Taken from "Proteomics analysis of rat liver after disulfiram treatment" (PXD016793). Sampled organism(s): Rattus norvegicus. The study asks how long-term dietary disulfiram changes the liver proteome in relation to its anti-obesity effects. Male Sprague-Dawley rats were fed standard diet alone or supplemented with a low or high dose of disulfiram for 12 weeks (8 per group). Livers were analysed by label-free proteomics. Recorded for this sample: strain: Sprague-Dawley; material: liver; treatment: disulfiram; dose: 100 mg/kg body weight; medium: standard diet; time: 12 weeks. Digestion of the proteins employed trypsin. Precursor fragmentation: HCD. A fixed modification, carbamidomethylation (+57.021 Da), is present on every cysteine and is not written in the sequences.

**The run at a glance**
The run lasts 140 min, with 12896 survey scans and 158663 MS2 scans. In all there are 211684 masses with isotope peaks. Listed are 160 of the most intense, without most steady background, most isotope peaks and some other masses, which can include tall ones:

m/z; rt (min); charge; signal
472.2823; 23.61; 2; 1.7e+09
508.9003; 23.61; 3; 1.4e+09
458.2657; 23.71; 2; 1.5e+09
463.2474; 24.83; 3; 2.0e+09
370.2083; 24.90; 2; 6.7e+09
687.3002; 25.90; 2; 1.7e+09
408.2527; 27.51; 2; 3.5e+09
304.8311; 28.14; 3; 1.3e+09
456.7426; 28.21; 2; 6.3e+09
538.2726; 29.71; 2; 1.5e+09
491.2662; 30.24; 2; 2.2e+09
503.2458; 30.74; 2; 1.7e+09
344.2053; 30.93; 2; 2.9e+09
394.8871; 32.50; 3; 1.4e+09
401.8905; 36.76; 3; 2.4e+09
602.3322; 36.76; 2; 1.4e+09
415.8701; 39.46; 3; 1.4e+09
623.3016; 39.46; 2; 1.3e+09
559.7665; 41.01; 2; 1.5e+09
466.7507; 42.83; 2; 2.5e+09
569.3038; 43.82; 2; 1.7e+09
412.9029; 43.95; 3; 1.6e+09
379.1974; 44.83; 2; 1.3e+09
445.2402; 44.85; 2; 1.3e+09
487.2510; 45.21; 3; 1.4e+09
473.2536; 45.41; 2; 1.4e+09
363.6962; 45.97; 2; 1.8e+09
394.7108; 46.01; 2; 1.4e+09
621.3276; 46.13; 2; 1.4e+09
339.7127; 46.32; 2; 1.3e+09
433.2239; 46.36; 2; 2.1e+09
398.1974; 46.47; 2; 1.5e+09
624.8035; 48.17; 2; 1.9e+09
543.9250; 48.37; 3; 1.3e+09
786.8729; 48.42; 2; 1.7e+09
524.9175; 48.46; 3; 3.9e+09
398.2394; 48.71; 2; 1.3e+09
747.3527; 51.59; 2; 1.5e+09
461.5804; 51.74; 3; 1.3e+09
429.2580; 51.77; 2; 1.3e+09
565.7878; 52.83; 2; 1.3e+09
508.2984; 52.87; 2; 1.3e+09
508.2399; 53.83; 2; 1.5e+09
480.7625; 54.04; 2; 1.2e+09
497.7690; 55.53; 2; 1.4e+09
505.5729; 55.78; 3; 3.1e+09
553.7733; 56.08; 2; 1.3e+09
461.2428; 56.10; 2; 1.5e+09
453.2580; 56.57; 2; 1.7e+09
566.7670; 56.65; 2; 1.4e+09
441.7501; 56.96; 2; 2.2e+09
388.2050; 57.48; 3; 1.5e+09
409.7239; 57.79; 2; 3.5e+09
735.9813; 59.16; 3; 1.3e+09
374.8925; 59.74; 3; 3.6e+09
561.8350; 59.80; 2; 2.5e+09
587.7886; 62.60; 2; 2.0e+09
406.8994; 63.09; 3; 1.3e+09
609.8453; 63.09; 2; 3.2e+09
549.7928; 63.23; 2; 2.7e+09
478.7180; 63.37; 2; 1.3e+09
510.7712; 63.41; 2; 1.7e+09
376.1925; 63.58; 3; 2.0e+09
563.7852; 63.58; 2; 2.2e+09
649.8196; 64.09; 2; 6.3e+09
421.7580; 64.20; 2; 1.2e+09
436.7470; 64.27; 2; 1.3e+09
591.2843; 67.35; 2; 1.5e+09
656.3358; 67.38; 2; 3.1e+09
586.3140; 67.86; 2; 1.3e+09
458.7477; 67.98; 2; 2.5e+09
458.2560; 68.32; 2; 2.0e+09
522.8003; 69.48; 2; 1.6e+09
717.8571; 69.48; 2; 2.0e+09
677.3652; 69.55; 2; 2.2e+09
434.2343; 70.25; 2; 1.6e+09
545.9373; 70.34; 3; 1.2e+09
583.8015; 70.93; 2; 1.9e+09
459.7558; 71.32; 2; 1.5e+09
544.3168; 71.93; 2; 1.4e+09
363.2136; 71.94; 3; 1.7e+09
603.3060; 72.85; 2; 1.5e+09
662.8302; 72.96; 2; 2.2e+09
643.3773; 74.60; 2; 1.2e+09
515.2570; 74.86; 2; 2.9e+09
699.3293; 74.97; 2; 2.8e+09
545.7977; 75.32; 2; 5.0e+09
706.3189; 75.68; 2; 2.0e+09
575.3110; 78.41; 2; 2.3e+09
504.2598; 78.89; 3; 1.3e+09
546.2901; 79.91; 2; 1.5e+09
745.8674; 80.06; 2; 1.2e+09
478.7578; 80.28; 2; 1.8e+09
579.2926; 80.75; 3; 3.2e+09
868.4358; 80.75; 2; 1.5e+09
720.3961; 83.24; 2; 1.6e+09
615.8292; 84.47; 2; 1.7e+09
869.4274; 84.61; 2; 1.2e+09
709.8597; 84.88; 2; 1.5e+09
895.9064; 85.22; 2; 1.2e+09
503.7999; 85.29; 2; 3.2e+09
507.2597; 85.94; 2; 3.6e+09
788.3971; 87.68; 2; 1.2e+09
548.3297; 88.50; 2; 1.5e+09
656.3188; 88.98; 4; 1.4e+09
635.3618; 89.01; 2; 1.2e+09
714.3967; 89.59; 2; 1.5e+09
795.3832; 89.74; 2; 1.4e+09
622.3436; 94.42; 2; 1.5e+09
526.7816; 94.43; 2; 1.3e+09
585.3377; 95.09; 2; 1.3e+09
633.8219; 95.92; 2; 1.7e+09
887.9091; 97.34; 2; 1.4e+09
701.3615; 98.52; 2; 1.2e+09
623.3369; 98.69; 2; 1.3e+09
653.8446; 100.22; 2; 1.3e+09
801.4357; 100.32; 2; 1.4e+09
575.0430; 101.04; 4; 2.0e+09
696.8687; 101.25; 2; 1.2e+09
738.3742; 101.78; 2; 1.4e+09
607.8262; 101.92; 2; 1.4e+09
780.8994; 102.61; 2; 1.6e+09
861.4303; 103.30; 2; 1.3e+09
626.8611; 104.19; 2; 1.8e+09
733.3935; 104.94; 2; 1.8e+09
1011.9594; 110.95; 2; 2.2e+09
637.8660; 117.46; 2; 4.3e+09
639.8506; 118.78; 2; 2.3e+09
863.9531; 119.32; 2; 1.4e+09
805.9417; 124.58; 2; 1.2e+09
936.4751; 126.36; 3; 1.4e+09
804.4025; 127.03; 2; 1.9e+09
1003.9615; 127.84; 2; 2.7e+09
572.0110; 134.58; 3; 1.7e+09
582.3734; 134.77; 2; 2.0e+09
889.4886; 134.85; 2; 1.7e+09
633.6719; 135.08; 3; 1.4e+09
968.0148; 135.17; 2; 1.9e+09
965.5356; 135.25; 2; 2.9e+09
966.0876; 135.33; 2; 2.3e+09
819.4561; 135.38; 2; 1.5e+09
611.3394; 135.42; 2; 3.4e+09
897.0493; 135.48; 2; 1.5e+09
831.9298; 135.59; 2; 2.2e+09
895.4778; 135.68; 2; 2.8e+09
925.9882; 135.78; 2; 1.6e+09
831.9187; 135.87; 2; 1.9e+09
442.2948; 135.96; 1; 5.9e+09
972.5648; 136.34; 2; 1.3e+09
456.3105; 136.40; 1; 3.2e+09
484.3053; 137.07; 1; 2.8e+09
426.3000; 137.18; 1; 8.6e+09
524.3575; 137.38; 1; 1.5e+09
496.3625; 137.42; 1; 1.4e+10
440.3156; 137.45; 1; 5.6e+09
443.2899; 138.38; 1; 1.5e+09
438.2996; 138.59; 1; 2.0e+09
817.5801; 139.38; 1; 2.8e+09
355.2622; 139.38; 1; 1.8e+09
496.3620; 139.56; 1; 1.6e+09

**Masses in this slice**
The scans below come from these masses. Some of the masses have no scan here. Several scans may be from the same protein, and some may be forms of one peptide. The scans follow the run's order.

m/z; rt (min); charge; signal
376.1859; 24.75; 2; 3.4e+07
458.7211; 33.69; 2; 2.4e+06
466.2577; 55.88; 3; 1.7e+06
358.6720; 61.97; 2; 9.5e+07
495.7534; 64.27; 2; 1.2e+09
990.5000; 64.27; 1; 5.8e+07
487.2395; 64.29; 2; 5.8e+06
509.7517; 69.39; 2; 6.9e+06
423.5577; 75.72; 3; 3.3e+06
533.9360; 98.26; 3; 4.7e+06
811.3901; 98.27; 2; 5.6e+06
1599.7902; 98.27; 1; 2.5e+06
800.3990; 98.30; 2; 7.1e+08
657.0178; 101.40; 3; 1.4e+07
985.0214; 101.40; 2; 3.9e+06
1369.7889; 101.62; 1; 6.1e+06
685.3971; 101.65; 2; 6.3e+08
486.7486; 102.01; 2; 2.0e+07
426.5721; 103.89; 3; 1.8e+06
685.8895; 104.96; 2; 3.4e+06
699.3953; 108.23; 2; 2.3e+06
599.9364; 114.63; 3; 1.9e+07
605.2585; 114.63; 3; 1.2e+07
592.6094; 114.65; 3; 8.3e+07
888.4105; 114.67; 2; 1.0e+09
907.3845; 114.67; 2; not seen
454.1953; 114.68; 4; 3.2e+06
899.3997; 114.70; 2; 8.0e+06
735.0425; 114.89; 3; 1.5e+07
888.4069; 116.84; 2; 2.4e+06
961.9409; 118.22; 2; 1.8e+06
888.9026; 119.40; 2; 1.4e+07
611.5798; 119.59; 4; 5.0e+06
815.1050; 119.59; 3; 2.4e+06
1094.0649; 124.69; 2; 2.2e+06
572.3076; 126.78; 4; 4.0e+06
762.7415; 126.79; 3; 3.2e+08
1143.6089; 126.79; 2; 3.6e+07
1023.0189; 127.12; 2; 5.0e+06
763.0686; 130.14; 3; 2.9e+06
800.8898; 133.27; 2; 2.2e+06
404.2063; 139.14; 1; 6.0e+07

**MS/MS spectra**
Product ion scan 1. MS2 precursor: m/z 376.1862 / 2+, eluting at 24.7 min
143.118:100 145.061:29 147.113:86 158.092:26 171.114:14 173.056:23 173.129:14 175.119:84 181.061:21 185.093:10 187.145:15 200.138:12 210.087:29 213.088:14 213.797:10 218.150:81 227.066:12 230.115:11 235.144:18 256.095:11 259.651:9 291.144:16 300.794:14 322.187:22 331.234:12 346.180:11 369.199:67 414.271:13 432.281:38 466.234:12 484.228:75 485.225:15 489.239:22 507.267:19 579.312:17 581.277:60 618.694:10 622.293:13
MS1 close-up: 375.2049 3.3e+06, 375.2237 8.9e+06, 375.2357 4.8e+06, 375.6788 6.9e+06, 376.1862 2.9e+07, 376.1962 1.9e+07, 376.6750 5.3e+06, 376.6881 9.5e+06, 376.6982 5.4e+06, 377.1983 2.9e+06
Annotation: y(1) at 147.113; y(2) at 218.150; y(3) at 331.234; y(4) at 432.281; y(5) at 579.312; b(2) at 173.056; y(2)-H2O at 200.138; y(4)-H2O at 414.271; b(3)-CH4SO at 256.095; a(2) at 145.061
Suggested sequence: DGM[Oxidation]TIAK
Confidence in the match: 99%

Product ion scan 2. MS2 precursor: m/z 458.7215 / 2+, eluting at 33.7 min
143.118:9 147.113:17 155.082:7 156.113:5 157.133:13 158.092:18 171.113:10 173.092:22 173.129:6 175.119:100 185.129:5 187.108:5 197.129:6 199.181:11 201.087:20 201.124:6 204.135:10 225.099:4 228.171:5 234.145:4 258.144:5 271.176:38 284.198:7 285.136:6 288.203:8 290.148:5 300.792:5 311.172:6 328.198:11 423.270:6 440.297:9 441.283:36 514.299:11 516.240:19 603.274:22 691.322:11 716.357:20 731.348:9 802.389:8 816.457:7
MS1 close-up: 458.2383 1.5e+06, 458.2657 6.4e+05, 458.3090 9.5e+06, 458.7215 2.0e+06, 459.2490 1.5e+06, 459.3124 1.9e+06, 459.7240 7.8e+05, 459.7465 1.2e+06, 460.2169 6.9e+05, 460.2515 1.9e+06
Annotation: y(1) at 175.119; y(2) at 290.148; y(4) at 516.240; y(5) at 603.274; y(6) at 716.357; b(2) at 201.087; y(1)-NH3 at 158.092; a(2) at 173.092; int LS-CO at 173.129; int LS at 201.124
Suggested sequence: AELSPEDR
Confidence in the match: 99%

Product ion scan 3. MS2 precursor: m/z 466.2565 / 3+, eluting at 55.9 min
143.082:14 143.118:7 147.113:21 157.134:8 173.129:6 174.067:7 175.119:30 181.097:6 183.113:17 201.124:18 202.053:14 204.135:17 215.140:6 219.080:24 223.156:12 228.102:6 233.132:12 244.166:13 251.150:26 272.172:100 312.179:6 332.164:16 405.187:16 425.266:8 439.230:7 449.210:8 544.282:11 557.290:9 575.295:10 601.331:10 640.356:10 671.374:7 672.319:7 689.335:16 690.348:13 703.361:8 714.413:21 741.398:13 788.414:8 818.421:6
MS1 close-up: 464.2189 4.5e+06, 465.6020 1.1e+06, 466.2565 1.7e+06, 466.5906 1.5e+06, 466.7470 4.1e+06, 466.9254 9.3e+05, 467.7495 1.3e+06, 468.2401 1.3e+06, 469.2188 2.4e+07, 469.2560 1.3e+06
Annotation: y(1) at 175.119; y(2) at 312.179; y(3) at 425.266; y(5) at 640.356; y(6) at 741.398; b(5) at 557.290
Suggested sequence: KDLEAVTSQLHR
Confidence in the match: 90%

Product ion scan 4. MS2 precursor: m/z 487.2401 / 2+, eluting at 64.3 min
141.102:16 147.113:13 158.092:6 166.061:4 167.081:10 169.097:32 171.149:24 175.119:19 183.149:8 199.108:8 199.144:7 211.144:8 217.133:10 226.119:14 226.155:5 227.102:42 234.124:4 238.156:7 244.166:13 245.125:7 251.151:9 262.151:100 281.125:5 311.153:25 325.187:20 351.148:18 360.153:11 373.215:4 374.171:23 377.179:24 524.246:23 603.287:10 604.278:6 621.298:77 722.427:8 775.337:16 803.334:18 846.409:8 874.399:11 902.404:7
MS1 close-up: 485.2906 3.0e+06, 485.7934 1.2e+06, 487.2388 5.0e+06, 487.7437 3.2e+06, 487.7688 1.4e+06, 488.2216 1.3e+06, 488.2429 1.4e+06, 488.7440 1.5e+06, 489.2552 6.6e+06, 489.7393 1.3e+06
Annotation: y(1) at 175.119; y(2) at 262.151; y(3) at 377.179; y(4) at 524.246; y(5) at 621.298; y(5)^2 at 311.153; y(7) at 775.337; y(8) at 874.399; b(2) at 199.144; y(1)-NH3 at 158.092; y(2)-NH3 at 245.125; y(3)-NH3 at 360.153; y(5)-H2O at 603.287; y(5)-NH3 at 604.278; y(6)-NH3^2 at 351.148; b(3)-H2O at 238.156; a(2) at 171.149
Suggested sequence: VVGN[Ammonia-loss]PFDSR
Confidence in the match: 75%

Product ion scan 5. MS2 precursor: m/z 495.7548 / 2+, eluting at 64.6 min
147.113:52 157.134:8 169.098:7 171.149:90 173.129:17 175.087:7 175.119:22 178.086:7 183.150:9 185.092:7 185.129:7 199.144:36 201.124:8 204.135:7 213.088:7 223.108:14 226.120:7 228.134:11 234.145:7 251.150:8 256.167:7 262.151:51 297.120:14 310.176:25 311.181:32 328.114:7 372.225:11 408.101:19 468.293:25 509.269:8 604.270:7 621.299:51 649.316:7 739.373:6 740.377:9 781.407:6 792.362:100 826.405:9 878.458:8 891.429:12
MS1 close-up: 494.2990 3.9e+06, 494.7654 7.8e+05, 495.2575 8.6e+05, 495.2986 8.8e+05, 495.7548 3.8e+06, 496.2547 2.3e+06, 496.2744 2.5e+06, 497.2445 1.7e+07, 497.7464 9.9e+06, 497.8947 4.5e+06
Annotation: y(1) at 175.119; y(2) at 262.151; y(5) at 621.299; y(7) at 792.362; y(8) at 891.429; b(2) at 199.144; b(3) at 256.167; y(5)-NH3 at 604.270; a(2) at 171.149
Suggested sequence: VVGNPFDSR
Confidence in the match: 99%

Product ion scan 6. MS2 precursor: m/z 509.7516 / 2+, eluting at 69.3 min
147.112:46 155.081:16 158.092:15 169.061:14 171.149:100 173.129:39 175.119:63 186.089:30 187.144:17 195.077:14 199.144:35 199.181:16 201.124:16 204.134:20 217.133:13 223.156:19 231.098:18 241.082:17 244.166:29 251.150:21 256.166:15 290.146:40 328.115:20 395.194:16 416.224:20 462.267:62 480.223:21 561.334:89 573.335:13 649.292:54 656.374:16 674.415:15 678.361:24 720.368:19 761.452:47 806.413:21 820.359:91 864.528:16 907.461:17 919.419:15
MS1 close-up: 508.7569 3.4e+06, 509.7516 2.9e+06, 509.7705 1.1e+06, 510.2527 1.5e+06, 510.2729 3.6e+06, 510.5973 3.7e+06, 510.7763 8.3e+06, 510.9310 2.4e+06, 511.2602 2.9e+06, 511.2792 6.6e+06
Relative to scan 5, this peptide measures about 27.99 Da heavier. Recurring here: that scan's b(2), b(3) and y(1). Shifted by that mass: scan 5's y(2) to 290.146, y(5) to 649.292, y(7) to 820.359, y(8) to 919.419.
Annotation: y(1) at 175.119; y(2) at 290.146; y(5) at 649.292; y(7) at 820.359; y(8) at 919.419; b(2) at 199.144; b(3) at 256.166; y(1)-NH3 at 158.092; a(2) at 171.149
Suggested sequence: VVGNPFDS[Formyl]R
Confidence in the match: 90%

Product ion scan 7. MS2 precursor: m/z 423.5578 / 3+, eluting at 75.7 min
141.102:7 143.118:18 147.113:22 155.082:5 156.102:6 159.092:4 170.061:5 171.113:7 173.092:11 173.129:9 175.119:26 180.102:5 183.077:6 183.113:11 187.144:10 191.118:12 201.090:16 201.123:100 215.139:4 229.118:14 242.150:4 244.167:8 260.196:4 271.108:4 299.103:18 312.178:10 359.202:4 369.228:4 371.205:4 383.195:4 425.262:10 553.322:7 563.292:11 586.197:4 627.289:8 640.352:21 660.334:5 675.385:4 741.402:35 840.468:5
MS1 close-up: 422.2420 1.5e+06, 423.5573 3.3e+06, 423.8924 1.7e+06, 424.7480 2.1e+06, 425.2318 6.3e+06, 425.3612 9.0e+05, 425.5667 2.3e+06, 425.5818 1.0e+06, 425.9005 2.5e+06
Relative to scan 3, this peptide measures about 128.10 Da lighter. Recurring here: scan 3's y(1), y(2), y(3), y(5) and y(6).
Annotation: y(1) at 175.119; y(2) at 312.178; y(3) at 425.262; y(4) at 553.322; y(5) at 640.352; y(6) at 741.402; y(6)^2 at 371.205; y(7) at 840.468; b(2) at 229.118; a(2) at 201.123; int AV-CO at 143.118; int AV at 171.113; int QL at 242.150
Suggested sequence: DLEAVTSQLHR
Confidence in the match: 99%

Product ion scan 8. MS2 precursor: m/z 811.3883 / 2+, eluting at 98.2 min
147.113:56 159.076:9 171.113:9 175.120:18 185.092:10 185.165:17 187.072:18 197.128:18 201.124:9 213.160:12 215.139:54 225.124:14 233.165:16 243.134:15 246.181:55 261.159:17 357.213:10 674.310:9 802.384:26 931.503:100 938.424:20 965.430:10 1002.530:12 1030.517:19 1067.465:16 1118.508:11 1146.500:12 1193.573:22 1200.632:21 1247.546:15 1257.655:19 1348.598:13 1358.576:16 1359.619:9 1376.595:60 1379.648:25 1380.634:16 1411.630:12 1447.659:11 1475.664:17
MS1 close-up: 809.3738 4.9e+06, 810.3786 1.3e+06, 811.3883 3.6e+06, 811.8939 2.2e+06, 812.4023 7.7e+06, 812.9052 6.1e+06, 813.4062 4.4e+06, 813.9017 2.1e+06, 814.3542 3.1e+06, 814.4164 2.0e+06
Annotation: no assignments
Suggested sequence: unidentified

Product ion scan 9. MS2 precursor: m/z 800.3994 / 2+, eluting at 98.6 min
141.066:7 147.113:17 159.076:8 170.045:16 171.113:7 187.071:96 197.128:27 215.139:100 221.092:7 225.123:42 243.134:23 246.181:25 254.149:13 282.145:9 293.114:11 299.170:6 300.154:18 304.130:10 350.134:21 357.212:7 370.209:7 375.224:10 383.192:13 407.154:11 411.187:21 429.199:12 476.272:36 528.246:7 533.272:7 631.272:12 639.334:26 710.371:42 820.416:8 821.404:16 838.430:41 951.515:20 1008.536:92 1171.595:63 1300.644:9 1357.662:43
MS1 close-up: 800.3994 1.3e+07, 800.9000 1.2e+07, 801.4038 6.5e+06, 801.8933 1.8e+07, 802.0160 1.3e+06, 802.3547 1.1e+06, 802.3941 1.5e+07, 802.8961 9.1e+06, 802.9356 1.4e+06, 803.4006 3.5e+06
Annotation: y(1) at 147.113; y(2) at 246.181; y(3) at 375.224; y(4) at 476.272; y(5) at 639.334; y(6) at 710.371; y(7) at 838.430; y(8) at 951.515; y(9) at 1008.536; y(10) at 1171.595; y(11) at 1300.644; y(12) at 1357.662; b(2) at 243.134; b(3) at 300.154; b(4) at 429.199; y(3)-H2O at 357.212; y(7)-H2O at 820.416; y(7)-NH3 at 821.404; b(2)-H2O at 225.123; b(3)-H2O at 282.145; b(4)-H2O at 411.187; b(6)-H2O at 631.272; a(2) at 215.139; int GE-CO at 159.076; int LG at 171.113; int GE at 187.071; int YG at 221.092; int EY at 293.114; int GLQ at 299.170; int GEY at 350.134; int GLQA at 370.209; int GEYG at 407.154
Suggested sequence: ELGEYGLQAYTEVK
Confidence in the match: 99%

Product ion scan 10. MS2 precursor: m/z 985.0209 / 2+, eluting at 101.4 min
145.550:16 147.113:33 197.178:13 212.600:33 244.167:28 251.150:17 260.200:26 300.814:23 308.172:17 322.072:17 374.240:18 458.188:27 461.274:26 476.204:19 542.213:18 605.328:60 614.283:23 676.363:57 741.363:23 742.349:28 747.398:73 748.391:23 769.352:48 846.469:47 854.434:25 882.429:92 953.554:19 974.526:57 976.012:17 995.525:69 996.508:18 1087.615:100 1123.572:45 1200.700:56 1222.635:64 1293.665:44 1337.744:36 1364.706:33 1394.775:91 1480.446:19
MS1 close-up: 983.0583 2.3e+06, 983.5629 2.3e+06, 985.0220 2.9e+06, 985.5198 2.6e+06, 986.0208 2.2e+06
Annotation: y(1) at 147.113; y(2) at 260.200; y(3) at 374.240; y(4) at 461.274; y(6) at 605.328; y(7) at 676.363; y(8) at 747.398; y(9) at 846.469; y(10) at 974.526; y(11) at 1087.615; y(12) at 1200.700; y(13) at 1337.744; y(14) at 1394.775; b(5) at 476.204; b(8) at 769.352; b(9) at 882.429; b(10) at 995.525; b(11) at 1123.572; b(12) at 1222.635; b(13) at 1293.665; b(14) at 1364.706; b(5)-H2O at 458.188; b(7)-H2O at 614.283; a(9) at 854.434; p-H2O^2 at 976.012; int HL at 251.150; int GHL at 308.172
Suggested sequence: TGSTEVGHLIQVAAGSSNLK
Confidence in the match: 99%

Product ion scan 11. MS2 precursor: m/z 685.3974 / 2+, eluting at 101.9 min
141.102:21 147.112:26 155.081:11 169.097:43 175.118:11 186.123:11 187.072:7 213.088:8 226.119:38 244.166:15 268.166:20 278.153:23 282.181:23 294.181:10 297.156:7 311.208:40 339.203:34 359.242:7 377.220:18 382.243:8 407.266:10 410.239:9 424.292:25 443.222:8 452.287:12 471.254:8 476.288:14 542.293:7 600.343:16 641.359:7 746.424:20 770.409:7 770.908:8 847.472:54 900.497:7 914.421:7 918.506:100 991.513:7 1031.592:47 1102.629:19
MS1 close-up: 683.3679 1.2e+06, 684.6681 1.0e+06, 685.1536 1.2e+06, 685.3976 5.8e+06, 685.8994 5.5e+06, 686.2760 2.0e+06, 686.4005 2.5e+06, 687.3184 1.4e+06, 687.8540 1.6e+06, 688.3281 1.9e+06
Annotation: y(1) at 147.112; y(2) at 278.153; y(3) at 377.220; y(4) at 476.288; y(7) at 746.424; y(8) at 847.472; y(9) at 918.506; y(10) at 1031.592; y(11) at 1102.629; y(12)^2 at 600.343; b(3) at 268.166; b(4) at 339.203; b(5) at 452.287; y(9)-H2O at 900.497; a(4) at 311.208; a(5) at 424.292; int PA-CO at 141.102; int GP at 155.081; int PA at 169.097; int GPA at 226.119; int PAL at 282.181
Suggested sequence: LGPALATGNVVVMK
Confidence in the match: 99%

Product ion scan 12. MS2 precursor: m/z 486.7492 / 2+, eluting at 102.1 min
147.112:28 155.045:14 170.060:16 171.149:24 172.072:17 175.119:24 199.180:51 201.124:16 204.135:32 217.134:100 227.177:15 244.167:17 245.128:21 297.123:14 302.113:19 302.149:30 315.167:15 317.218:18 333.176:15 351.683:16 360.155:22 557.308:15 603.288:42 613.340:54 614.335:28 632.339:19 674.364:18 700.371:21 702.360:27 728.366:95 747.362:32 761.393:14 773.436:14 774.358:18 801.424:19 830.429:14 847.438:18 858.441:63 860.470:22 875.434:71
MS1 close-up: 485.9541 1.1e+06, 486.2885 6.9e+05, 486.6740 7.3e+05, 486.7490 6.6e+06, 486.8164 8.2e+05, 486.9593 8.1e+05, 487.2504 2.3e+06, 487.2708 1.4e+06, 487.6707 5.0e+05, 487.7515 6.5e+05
Annotation: y(1) at 175.119; y(5) at 603.288; y(5)^2 at 302.149; y(7) at 774.358; b(6) at 614.335; y(2)-NH3 at 245.128; a(2) at 171.149
Suggested sequence: VVGNPFD[Dehydrated]SR
Confidence in the match: 30%
Other contenders: VVGNPFDS[Dehydrated]R - 5%

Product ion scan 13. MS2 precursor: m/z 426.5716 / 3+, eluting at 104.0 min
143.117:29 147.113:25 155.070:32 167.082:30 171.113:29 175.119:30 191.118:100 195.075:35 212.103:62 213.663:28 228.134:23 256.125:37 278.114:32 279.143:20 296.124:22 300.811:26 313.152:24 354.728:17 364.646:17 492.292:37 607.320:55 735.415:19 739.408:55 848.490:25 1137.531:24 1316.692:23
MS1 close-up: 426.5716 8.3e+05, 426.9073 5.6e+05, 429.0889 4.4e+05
Annotation: no assignments
Suggested sequence: no reliable match

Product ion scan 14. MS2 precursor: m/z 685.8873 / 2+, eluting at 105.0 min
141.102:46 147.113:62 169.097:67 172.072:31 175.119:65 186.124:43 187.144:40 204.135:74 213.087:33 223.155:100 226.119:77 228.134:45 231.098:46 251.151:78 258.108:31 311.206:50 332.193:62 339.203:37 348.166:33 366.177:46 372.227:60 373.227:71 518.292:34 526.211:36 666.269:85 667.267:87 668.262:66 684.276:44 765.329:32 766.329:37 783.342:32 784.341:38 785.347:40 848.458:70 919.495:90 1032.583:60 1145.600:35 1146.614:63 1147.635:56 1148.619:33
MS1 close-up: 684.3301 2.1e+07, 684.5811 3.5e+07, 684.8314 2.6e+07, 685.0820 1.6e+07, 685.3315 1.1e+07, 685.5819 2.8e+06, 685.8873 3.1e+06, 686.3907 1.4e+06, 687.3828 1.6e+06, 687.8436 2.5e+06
Against scan 11, this peptide measures about 0.98 Da heavier. The peaks in common include that scan's b(4) and y(1). Shifted by that mass: that scan's y(8) to 848.458, y(9) to 919.495, y(10) to 1032.583.
Annotation: y(1) at 147.113; y(8) at 848.458; y(9) at 919.495; y(10) at 1032.583; b(4) at 339.203
Suggested sequence: LGPALATGN[Deamidated]VVVMK
Confidence in the match: 65%

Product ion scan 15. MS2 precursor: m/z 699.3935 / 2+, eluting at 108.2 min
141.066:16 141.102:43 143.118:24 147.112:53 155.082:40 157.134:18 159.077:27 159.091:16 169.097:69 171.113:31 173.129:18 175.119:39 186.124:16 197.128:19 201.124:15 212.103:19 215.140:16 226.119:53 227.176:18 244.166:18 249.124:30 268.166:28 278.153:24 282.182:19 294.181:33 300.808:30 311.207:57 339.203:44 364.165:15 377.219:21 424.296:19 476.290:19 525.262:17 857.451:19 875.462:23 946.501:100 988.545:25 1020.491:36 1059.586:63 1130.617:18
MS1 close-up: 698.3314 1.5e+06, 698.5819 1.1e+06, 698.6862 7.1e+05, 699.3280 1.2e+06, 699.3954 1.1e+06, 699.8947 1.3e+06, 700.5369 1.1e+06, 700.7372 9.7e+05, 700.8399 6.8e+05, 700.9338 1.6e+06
Relative to scan 11, the neutral mass is about 27.99 Da heavier. Recurring here: that scan's b(3), b(4), y(1), y(2), y(3) and y(4). Moved by the same mass: that scan's y(8) to 875.462, y(9) to 946.501, y(10) to 1059.586, y(11) to 1130.617.
Annotation: y(1) at 147.112; y(2) at 278.153; y(3) at 377.219; y(4) at 476.290; y(8) at 875.462; y(9) at 946.501; y(10) at 1059.586; y(11) at 1130.617; b(2) at 171.113; b(3) at 268.166; b(4) at 339.203; y(8)-H2O at 857.451; a(2) at 143.118; a(4) at 311.207; int GPA at 226.119; int PAL at 282.182
Suggested sequence: LGPALAT[Formyl]GNVVVMK
Confidence in the match: 85%

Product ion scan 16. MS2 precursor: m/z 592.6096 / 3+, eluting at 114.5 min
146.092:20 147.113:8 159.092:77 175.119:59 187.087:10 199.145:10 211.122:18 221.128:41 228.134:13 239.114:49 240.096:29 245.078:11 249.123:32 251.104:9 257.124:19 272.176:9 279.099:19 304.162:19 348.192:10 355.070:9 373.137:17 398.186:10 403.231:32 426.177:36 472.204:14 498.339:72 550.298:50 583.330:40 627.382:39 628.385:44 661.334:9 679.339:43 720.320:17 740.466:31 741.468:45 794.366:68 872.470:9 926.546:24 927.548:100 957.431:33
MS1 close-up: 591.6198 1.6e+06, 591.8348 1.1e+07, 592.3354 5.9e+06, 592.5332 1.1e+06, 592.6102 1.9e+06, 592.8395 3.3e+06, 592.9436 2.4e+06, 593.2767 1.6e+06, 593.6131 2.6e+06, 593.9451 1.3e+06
Annotation: y(1) at 175.119; y(2) at 304.162; y(3) at 403.231; y(4) at 550.298; y(5) at 679.339; y(6) at 794.366; y(7) at 957.431; b(2) at 249.123; b(3) at 348.192; b(6) at 720.320; y(5)-H2O at 661.334; a(2) at 221.128; int QED at 373.137; int VQED at 472.204
Suggested sequence: TFVQEDVYDEFVER
Confidence in the match: 99%
Probable co-eluting peptide: QQWLEPLLR, 2+, precursor 591.83. Ions: b(2) at 257.124; y(4) at 498.339; y(5) at 627.382; y(6) at 740.466; y(7) at 926.546

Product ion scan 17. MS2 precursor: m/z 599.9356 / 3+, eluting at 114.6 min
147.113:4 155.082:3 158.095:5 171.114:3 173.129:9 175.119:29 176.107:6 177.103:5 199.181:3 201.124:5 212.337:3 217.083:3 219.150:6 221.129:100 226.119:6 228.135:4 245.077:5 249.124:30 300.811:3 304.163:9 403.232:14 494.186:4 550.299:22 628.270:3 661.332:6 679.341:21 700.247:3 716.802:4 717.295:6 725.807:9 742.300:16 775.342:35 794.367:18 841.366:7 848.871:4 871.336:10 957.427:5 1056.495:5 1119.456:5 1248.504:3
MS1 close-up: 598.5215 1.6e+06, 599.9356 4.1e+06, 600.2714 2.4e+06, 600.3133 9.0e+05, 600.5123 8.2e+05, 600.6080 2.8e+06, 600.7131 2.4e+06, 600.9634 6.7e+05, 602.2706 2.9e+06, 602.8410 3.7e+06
Relative to scan 16, this peptide measures about 21.98 Da heavier. Recurring here: scan 16's b(2), y(1), y(2), y(3), y(4), y(5), y(6) and y(7). Shifted by that mass: that scan's b(6) to 742.300.
Annotation: y(1) at 175.119; y(2) at 304.163; y(3) at 403.232; y(4) at 550.299; y(5) at 679.341; y(6) at 794.367; y(7) at 957.427; y(8) at 1056.495; y(11)^2 at 725.807; y(12)^2 at 775.342; y(13)^2 at 848.871; b(2) at 249.124; b(6) at 742.300; b(7) at 841.366; b(9) at 1119.456; b(10) at 1248.504; y(1)-NH3 at 158.095; y(5)-H2O at 661.332; y(11)-H2O^2 at 716.802; y(11)-NH3^2 at 717.295; a(2) at 221.129; int DE-CO at 217.083; int VQ at 228.135; int DE at 245.077; int VQED[Cation:Na] at 494.186
Suggested sequence: TFVQEDVYDEFVER, carrying a sodium ion in place of a proton (+21.982 Da) at an undetermined site
Confidence in the match: 90%

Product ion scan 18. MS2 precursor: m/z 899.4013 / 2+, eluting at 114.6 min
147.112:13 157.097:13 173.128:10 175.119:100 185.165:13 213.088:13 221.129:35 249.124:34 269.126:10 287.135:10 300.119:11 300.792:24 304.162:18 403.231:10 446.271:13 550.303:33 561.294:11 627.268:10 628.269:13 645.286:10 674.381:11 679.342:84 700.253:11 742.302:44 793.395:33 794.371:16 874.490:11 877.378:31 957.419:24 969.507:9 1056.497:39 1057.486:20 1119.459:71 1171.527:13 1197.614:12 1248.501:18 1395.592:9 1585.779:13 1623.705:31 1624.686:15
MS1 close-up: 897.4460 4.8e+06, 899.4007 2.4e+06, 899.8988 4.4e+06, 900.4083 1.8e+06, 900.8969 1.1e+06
Same neutral mass as scan 17, at another charge and at about the same time. A modification may sit on another residue here, which would move the fragments between the two sites. The peaks in common include that scan's y(1), y(2), y(3), y(4), y(5), y(6), y(7) and y(8).
Annotation: y(1) at 175.119; y(2) at 304.162; y(3) at 403.231; y(4) at 550.303; y(5) at 679.342; y(6) at 794.371; y(7) at 957.419; y(8) at 1056.497; y(9) at 1171.527; b(2) at 249.124; b(5) at 627.268; b(6) at 742.302; b(9) at 1119.459; b(10) at 1248.501; b(11) at 1395.592; b(13) at 1623.705; y(2)-NH3 at 287.135; a(2) at 221.129
Suggested sequence: TFVQEDVYDEFVER with a sodium ion in place of a proton (+21.982 Da); the site is not settled
Confidence in the match: 90%

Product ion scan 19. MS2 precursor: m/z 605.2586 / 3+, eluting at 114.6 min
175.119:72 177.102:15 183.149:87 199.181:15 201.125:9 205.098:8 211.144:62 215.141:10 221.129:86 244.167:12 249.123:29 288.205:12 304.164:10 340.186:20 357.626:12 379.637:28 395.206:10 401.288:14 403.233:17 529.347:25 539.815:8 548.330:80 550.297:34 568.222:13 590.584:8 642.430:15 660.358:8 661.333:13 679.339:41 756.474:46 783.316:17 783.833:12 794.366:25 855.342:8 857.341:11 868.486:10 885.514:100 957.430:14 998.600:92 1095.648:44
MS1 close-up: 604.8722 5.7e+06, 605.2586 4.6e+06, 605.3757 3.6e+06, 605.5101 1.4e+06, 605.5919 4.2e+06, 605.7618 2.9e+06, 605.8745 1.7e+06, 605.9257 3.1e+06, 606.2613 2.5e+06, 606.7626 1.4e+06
Compared with scan 16, the neutral mass is about 37.95 Da heavier. Recurring here: scan 16's b(2), y(1), y(2), y(3), y(4), y(5), y(6) and y(7).
Annotation: y(1) at 175.119; y(2) at 304.164; y(3) at 403.233; y(4) at 550.297; y(5) at 679.339; y(6) at 794.366; y(7) at 957.430; y(12)^2 at 783.316; b(2) at 249.123; b(7) at 857.341; y(5)-H2O at 661.333; a(2) at 221.129
Suggested sequence: TFVQEDVYDEFVER + a calcium ion in place of two protons (+37.947 Da) (site open)
Confidence in the match: 90%

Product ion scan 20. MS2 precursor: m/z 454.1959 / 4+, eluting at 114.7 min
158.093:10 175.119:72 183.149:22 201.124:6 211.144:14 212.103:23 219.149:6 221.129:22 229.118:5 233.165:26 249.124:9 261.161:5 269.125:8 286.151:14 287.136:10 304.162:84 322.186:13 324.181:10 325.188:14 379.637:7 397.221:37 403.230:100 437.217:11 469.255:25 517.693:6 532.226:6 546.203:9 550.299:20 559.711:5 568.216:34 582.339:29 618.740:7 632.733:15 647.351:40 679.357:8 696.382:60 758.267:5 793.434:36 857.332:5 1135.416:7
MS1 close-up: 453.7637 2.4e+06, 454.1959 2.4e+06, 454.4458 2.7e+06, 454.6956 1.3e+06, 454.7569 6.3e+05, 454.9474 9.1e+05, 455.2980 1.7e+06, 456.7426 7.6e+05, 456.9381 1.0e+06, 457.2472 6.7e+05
The same neutral mass as scan 19, in a different charge state and at about the same time. Recurring here: scan 19's b(2), b(7), y(1), y(2), y(3) and y(4).
Annotation: y(1) at 175.119; y(2) at 304.162; y(3) at 403.230; y(4) at 550.299; b(2) at 249.124; b(6) at 758.267; b(7) at 857.332; b(9) at 1135.416; y(1)-NH3 at 158.093; y(2)-H2O at 286.151; y(2)-NH3 at 287.136; a(2) at 221.129; int VE-CO at 201.124; int VE at 229.118
Suggested sequence: TFVQEDVYDEFVER with a calcium ion in place of two protons (+37.947 Da); the site is not settled
Confidence in the match: 90%

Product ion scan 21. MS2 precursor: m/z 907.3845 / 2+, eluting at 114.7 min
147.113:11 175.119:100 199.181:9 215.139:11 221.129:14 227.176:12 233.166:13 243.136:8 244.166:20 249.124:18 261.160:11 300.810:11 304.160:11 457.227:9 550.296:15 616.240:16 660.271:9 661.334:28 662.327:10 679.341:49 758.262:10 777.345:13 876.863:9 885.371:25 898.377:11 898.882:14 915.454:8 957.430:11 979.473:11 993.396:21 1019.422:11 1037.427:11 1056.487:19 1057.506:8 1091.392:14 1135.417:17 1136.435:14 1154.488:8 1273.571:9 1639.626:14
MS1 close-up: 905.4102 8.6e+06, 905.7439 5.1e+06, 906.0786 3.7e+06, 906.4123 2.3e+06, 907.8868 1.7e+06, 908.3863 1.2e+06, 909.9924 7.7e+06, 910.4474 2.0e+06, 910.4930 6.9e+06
Same neutral mass as scan 20, in a different charge state and at about the same time. The peaks in common include scan 20's b(2), b(6), b(9), y(1), y(2) and y(4).
Annotation: y(1) at 175.119; y(2) at 304.160; y(4) at 550.296; y(5) at 679.341; y(7) at 957.430; y(8) at 1056.487; b(2) at 249.124; b(6) at 758.262; b(9) at 1135.417; b(13) at 1639.626; y(5)-H2O at 661.334; y(5)-NH3 at 662.327; y(6)-NH3 at 777.345; y(9)-NH3 at 1154.488; a(2) at 221.129; p-H2O^2 at 898.377; p-NH3^2 at 898.882
Suggested sequence: TFVQEDVYDEFVER with a calcium ion in place of two protons (+37.947 Da); the site is not settled
Confidence in the match: 90%

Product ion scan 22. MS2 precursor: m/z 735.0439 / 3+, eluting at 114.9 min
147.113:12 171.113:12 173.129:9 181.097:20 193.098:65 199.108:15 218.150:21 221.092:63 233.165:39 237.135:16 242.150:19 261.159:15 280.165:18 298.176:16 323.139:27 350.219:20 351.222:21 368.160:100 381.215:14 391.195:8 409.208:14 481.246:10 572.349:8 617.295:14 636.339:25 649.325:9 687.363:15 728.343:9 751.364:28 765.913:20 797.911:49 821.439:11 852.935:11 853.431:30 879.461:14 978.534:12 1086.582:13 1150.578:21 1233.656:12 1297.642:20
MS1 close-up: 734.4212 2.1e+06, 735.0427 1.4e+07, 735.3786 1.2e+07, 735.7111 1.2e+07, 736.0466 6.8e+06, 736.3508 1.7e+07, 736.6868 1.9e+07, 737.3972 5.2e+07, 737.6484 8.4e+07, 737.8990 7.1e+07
Annotation: y(1) at 147.113; y(2) at 218.150; y(6) at 636.339; y(7) at 751.364; y(8) at 879.461; y(9) at 978.534; y(11) at 1150.578; y(12) at 1297.642; y(12)^2 at 649.325; y(15)^2 at 797.911; b(2) at 221.092; b(3) at 368.160; b(4) at 481.246; y(7)-CH4SO at 687.363; y(11)-CH4SO at 1086.582; y(12)-CH4SO at 1233.656; y(15)-CH4SO^2 at 765.913; y(16)-H2O^2 at 852.935; y(16)-NH3^2 at 853.431; a(2) at 193.098; int PT-CO at 171.113; int PT-H2O at 181.097; int PT at 199.108; int FI-CO at 233.165; int IQ at 242.150; int FI at 261.159; int PTV-H2O at 280.165; int PTV at 298.176; int PTVFGD at 617.295
Suggested sequence: GYFIQPTVFGDVKDGM[Oxidation]TIAK
Confidence in the match: 99%

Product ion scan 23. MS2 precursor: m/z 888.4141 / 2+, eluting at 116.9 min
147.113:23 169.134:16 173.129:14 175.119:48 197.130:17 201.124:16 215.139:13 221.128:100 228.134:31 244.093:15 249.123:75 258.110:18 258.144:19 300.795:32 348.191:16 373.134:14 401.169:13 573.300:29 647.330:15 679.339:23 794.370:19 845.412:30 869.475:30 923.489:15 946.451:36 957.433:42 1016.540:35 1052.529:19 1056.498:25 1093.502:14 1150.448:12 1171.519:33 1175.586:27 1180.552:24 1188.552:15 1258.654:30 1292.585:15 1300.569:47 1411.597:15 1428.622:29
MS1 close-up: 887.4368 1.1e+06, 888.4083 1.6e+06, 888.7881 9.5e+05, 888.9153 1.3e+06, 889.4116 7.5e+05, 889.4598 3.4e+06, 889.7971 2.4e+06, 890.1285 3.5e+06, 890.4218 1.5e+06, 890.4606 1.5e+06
The same neutral mass as scan 16, in a different charge state, but 2 min later. Shared peaks include scan 16's b(2), b(3), y(1), y(5), y(6) and y(7).
Annotation: y(1) at 175.119; y(5) at 679.339; y(6) at 794.370; y(7) at 957.433; y(8) at 1056.498; y(9) at 1171.519; y(10) at 1300.569; y(11) at 1428.622; b(2) at 249.123; b(3) at 348.191; y(11)-NH3 at 1411.597; a(2) at 221.128; int VQ at 228.134; int QE at 258.110; int QED at 373.134
Suggested sequence: TFVQEDVYDEFVER
Confidence in the match: 99%

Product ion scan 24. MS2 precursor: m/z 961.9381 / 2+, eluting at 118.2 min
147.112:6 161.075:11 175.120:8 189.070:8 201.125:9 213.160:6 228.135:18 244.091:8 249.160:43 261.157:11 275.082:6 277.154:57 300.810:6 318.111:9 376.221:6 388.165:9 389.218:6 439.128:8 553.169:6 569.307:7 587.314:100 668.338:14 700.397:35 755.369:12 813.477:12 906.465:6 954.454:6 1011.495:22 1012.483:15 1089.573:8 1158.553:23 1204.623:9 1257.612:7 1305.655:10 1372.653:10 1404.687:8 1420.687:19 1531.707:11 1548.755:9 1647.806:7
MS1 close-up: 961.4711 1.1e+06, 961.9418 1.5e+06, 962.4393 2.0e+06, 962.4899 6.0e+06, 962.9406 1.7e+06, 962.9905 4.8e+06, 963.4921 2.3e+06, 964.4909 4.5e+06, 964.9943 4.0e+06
Annotation: y(1) at 147.112; y(6) at 668.338; y(7) at 755.369; y(9) at 954.454; y(10) at 1011.495; y(11) at 1158.553; y(12) at 1257.612; y(13) at 1372.653; b(2) at 228.135; b(3) at 388.165; int CYD at 439.128; int NCYD at 553.169
Suggested sequence: INCYDVFGAQSPFGGYK
Confidence in the match: 99%

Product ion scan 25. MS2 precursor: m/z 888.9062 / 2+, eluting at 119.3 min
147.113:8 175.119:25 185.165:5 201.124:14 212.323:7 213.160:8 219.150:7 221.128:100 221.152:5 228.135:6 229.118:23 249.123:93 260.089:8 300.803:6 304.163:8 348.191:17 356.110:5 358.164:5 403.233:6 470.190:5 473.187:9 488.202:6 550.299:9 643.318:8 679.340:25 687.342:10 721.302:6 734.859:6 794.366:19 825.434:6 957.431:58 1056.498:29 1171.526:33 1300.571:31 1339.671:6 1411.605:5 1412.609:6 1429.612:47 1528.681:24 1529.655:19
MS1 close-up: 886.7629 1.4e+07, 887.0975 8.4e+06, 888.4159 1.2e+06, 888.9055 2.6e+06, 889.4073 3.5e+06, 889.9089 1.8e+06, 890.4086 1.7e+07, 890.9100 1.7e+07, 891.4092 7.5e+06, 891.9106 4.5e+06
Compared with scan 23, this peptide measures about 0.98 Da heavier. The peaks in common include scan 23's b(3), y(1), y(5), y(6), y(7), y(8), y(9) and y(10). Moved by the same mass: that scan's y(11) to 1429.612.
Annotation: y(1) at 175.119; y(2) at 304.163; y(3) at 403.233; y(4) at 550.299; y(5) at 679.340; y(6) at 794.366; y(7) at 957.431; y(8) at 1056.498; y(9) at 1171.526; y(10) at 1300.571; y(11) at 1429.612; y(12) at 1528.681; b(2) at 249.123; b(3) at 348.191; b(6) at 721.302; y(11)-H2O at 1411.605; a(2) at 221.128; int VQ[Deamidated]-CO at 201.124; int VQ[Deamidated] at 229.118; int VQ[Deamidated]E at 358.164; int VQ[Deamidated]ED at 473.187; y(11)-H2O M+1 at 1412.609
Suggested sequence: TFVQ[Deamidated]EDVYDEFVER
Confidence in the match: 99%

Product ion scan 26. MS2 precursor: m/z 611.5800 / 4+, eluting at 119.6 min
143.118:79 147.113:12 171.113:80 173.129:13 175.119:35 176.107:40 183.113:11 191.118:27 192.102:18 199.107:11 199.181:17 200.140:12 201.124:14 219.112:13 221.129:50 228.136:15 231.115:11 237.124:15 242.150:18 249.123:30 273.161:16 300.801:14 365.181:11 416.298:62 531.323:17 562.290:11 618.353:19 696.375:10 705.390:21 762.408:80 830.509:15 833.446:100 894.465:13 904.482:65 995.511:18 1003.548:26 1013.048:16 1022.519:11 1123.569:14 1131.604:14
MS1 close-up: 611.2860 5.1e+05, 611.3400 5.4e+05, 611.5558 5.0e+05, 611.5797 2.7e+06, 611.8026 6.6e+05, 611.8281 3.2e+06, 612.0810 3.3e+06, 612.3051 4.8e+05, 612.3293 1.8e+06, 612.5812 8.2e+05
Annotation: y(1) at 175.119; y(3) at 416.298; y(4) at 531.323; y(5) at 618.353; y(6) at 705.390; y(7) at 762.408; y(8) at 833.446; y(9) at 904.482; y(10) at 1003.548; y(11) at 1131.604; y(20)^2 at 1013.048; b(2) at 171.113; y(3)-NH3^2 at 200.140; a(2) at 143.118; int AF-CO at 191.118; int AF at 219.112; int FT-CO at 221.129; int QV at 228.136; int IQ at 242.150; int FT at 249.123
Suggested sequence: VAFTGSTEVGHLIQVAAGSSN[Deamidated]LKR
Confidence in the match: 98%

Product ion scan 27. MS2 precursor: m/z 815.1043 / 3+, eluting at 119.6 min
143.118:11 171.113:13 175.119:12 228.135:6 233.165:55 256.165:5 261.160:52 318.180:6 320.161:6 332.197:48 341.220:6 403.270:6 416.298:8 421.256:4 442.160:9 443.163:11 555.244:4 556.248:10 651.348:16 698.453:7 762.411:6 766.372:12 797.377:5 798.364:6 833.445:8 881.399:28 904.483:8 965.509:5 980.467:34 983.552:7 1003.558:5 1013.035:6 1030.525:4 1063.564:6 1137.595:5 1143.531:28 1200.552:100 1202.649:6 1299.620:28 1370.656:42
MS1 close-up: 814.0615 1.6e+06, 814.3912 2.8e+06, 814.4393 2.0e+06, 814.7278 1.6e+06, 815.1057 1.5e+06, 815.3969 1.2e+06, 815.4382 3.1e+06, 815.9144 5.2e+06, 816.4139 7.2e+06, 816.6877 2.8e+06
Same neutral mass as scan 26, in a different charge state and at about the same time. The peaks in common include scan 26's b(2), y(1), y(3), y(7), y(8), y(9), y(10) and y(20)^2.
Annotation: y(1) at 175.119; y(3) at 416.298; y(7) at 762.411; y(8) at 833.445; y(9) at 904.483; y(10) at 1003.558; y(20)^2 at 1013.035; y(21)^2 at 1063.564; b(2) at 171.113; b(3) at 318.180; a(2) at 143.118
Suggested sequence: VAFTGSTEVGHLIQVAAGSSN[Deamidated]LKR
Confidence in the match: 85%

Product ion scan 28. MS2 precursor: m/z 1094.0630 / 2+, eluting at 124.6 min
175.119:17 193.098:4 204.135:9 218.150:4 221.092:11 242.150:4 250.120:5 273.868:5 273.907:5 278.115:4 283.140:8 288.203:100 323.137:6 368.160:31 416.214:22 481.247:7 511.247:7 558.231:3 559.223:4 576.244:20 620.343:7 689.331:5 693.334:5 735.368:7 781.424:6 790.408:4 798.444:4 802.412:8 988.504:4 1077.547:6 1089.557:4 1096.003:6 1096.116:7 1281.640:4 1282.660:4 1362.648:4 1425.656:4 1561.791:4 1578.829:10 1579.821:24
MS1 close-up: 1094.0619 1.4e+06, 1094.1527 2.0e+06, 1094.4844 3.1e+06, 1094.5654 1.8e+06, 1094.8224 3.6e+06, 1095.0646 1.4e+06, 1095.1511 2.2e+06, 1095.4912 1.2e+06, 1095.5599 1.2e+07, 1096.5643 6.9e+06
Compared with scan 22, the neutral mass is about 16.00 Da lighter. Shared peaks include that scan's b(2), b(3), b(4) and y(2). Shifted by that mass: scan 22's y(6) to 620.343, y(7) to 735.368, y(12) to 1281.640.
Annotation: y(2) at 218.150; y(6) at 620.343; y(7) at 735.368; y(10) at 1077.547; y(12) at 1281.640; y(15) at 1578.829; b(2) at 221.092; b(3) at 368.160; b(4) at 481.247; y(15)-NH3 at 1561.791; b(6)-NH3 at 689.331; a(2) at 193.098
Suggested sequence: GYFIQPTVFGDVKDGMTIAK
Confidence in the match: 90%

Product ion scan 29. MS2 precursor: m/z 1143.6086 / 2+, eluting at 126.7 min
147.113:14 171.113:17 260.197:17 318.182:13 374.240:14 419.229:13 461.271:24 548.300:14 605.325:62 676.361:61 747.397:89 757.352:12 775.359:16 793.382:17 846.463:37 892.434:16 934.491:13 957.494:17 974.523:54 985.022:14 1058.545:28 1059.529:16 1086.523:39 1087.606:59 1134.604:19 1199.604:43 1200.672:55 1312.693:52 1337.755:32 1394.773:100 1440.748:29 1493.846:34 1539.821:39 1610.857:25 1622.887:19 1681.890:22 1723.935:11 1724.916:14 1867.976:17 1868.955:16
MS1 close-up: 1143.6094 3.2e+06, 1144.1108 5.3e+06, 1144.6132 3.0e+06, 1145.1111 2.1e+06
Compared with scan 10, this peptide measures about 317.18 Da heavier. Shared peaks include that scan's y(6), y(7), y(8), y(9), y(10), y(11), y(13) and y(14). Moved by the same mass: that scan's b(5) to 793.382 (b(8) here), b(8) to 1086.523 (b(11) here), b(9) to 1199.604 (b(12) here), b(10) to 1312.693 (b(13) here), b(11) to 1440.748 (b(14) here).
Annotation: y(1) at 147.113; y(2) at 260.197; y(3) at 374.240; y(4) at 461.271; y(5) at 548.300; y(6) at 605.325; y(7) at 676.361; y(8) at 747.397; y(9) at 846.463; y(10) at 974.523; y(11) at 1087.606; y(13) at 1337.755; y(14) at 1394.773; y(15) at 1493.846; y(16) at 1622.887; y(17) at 1723.935; y(19) at 1867.976; y(19)^2 at 934.491; y(20)^2 at 985.022; y(21)^2 at 1058.545; b(2) at 171.113; b(3) at 318.182; b(4) at 419.229; b(8) at 793.382; b(9) at 892.434; b(11) at 1086.523; b(12) at 1199.604; b(13) at 1312.693; b(14) at 1440.748; b(15) at 1539.821; b(16) at 1610.857; b(17) at 1681.890; y(10)-NH3 at 957.494; b(8)-H2O at 775.359; p-H2O^2 at 1134.604
Suggested sequence: VAFTGSTEVGHLIQVAAGSSNLK
Confidence in the match: 99%

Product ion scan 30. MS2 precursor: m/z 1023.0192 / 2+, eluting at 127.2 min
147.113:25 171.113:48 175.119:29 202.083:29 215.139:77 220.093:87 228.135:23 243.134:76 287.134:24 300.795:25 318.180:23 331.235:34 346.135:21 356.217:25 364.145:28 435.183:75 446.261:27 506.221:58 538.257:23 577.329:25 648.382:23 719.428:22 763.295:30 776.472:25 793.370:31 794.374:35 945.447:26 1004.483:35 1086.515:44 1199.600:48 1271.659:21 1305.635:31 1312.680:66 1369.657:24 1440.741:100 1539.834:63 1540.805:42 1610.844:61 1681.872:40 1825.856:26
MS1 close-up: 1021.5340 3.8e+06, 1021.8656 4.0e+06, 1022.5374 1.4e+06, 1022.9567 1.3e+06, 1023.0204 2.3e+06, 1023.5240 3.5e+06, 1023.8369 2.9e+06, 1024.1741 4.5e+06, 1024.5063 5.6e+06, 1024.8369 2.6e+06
Relative to scan 29, the neutral mass is about 241.18 Da lighter. Shared peaks include that scan's b(8), b(11), b(12), b(13), b(14), b(15), b(16) and b(17). Shifted by that mass: that scan's y(4) to 220.093 (y(2) here), y(6) to 364.145 (y(4) here), y(7) to 435.183 (y(5) here), y(8) to 506.221 (y(6) here).
Annotation: y(2) at 220.093; y(4) at 364.145; y(5) at 435.183; y(6) at 506.221; b(2) at 171.113; b(3) at 318.180; b(8) at 793.370; b(11) at 1086.515; b(12) at 1199.600; b(13) at 1312.680; b(14) at 1440.741; b(15) at 1539.834; b(16) at 1610.844; b(17) at 1681.872; y(2)-H2O at 202.083; y(4)-H2O at 346.135; int QV at 228.135; int AAGS at 287.134
Suggested sequence: VAFTGSTEVGHLIQVAAGSSN
Confidence in the match: 99%

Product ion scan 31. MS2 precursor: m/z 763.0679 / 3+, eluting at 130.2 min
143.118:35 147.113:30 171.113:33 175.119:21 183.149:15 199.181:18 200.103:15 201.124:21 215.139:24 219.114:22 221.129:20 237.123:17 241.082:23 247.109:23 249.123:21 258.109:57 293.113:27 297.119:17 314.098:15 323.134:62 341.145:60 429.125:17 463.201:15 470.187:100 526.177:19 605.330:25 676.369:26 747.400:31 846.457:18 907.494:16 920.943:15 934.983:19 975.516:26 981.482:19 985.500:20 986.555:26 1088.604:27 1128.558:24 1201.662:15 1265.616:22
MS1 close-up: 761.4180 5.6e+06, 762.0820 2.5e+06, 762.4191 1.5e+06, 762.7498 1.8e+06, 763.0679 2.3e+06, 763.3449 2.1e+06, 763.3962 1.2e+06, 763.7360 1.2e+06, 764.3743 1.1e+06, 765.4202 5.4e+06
Compared with scan 29, this peptide measures about 0.98 Da heavier. Recurring here: scan 29's b(2), y(1), y(6), y(7), y(8) and y(9). Shifted by that mass, divided by the ion's charge: scan 29's y(10) to 975.516, y(11) to 1088.604, y(19)^2 to 934.983, y(20)^2 to 985.500.
Annotation: y(1) at 147.113; y(6) at 605.330; y(7) at 676.369; y(8) at 747.400; y(9) at 846.457; y(10) at 975.516; y(11) at 1088.604; y(12) at 1201.662; y(19)^2 at 934.983; y(20)^2 at 985.500; b(2) at 171.113; a(2) at 143.118; int AAG at 200.103
Suggested sequence: VAFTGSTEVGHLIQ[Deamidated]VAAGSSNLK
Confidence in the match: 99%

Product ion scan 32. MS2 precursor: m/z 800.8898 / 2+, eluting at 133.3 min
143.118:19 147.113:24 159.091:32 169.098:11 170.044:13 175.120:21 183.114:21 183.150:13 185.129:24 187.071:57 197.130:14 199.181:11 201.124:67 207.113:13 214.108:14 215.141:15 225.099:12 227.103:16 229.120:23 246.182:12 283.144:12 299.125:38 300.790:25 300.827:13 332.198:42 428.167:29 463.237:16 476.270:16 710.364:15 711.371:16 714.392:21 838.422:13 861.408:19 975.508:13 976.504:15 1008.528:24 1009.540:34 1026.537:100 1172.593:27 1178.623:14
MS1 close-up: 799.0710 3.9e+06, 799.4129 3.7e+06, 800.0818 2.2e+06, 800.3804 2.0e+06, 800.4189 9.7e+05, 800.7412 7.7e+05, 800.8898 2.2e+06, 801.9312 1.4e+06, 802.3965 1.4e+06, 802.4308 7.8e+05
Annotation: no assignments
Suggested sequence: unidentified

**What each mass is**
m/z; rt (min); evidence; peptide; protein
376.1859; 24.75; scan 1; DGM[Oxidation]TIAK; Aldh2
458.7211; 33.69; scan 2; AELSPEDR; Ccdc167
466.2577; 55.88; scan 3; KDLEAVTSQLHR; Ccdc167
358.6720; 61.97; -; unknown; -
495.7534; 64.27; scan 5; VVGNPFDSR; Aldh2
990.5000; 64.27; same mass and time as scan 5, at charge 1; VVGNPFDSR; Aldh2
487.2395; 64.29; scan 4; VVGN[Ammonia-loss]PFDSR (uncertain); Aldh2, if the peptide is right
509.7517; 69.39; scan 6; VVGNPFDS[Formyl]R; Aldh2
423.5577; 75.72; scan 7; DLEAVTSQLHR; Ccdc167
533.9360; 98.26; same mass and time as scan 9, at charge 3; ELGEYGLQAYTEVK; Aldh2
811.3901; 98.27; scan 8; unknown; -
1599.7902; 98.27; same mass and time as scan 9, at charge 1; ELGEYGLQAYTEVK; Aldh2
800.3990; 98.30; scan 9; ELGEYGLQAYTEVK; Aldh2
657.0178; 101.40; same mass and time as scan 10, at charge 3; TGSTEVGHLIQVAAGSSNLK; Aldh2
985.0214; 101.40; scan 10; TGSTEVGHLIQVAAGSSNLK; Aldh2
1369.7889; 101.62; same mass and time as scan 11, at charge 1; LGPALATGNVVVMK; Aldh2
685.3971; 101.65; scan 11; LGPALATGNVVVMK; Aldh2
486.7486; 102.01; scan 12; VVGNPFD[Dehydrated]SR (only a guess); Aldh2, if the peptide is right
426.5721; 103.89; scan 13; unknown; -
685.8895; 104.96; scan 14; LGPALATGN[Deamidated]VVVMK (uncertain); Aldh2, if the peptide is right
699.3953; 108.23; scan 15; LGPALAT[Formyl]GNVVVMK; Aldh2
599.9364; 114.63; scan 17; TFVQEDVYDEFVER and a sodium ion in place of a proton (+21.982 Da), position not fixed by the fragments; Aldh2
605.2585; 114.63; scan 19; TFVQEDVYDEFVER plus a calcium ion in place of two protons (+37.947 Da), site not determined; Aldh2
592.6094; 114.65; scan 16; TFVQEDVYDEFVER; Aldh2
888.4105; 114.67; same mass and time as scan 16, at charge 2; TFVQEDVYDEFVER; Aldh2
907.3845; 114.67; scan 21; TFVQEDVYDEFVER, carrying a calcium ion in place of two protons (+37.947 Da) at an undetermined site; Aldh2
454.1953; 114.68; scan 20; TFVQEDVYDEFVER and a calcium ion in place of two protons (+37.947 Da), position not fixed by the fragments; Aldh2
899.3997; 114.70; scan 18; TFVQEDVYDEFVER + a sodium ion in place of a proton (+21.982 Da) (site open); Aldh2
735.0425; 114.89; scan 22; GYFIQPTVFGDVKDGM[Oxidation]TIAK; Aldh2
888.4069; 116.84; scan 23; TFVQEDVYDEFVER; Aldh2
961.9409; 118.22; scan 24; INCYDVFGAQSPFGGYK; Aldh2
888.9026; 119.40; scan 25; TFVQ[Deamidated]EDVYDEFVER; Aldh2
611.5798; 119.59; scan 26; VAFTGSTEVGHLIQVAAGSSN[Deamidated]LKR; Aldh2
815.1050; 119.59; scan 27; VAFTGSTEVGHLIQVAAGSSN[Deamidated]LKR; Aldh2
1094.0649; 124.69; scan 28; GYFIQPTVFGDVKDGMTIAK; Aldh2
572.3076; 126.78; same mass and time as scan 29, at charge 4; VAFTGSTEVGHLIQVAAGSSNLK; Aldh2
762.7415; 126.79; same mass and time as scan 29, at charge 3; VAFTGSTEVGHLIQVAAGSSNLK; Aldh2
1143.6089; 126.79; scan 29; VAFTGSTEVGHLIQVAAGSSNLK; Aldh2
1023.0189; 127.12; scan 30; VAFTGSTEVGHLIQVAAGSSN; Aldh2
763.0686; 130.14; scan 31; VAFTGSTEVGHLIQ[Deamidated]VAAGSSNLK; Aldh2
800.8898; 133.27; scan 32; unknown; -
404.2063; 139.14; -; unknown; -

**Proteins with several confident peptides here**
- Scans 1, 5, 6, 9, 10, 11, 15, 16, 17, 18, 19, 20, 21, 22, 23, 24, 25, 26, 27, 28, 29, 30 and 31: 11 peptides of Aldehyde dehydrogenase, mitochondrial (Aldh2, P11884). These scans cover residues 198-211, 260-283, 327-340, 349-357, 397-416, 472-488 and 495-508 of its 519 residues. Scans 4, 12 and 14 may belong here too.
- Scans 2, 3 and 7: 3 peptides of Coiled-coil domain-containing protein 167 (Ccdc167, A0ABK0M027). These scans cover residues 27-46 of its 188 residues.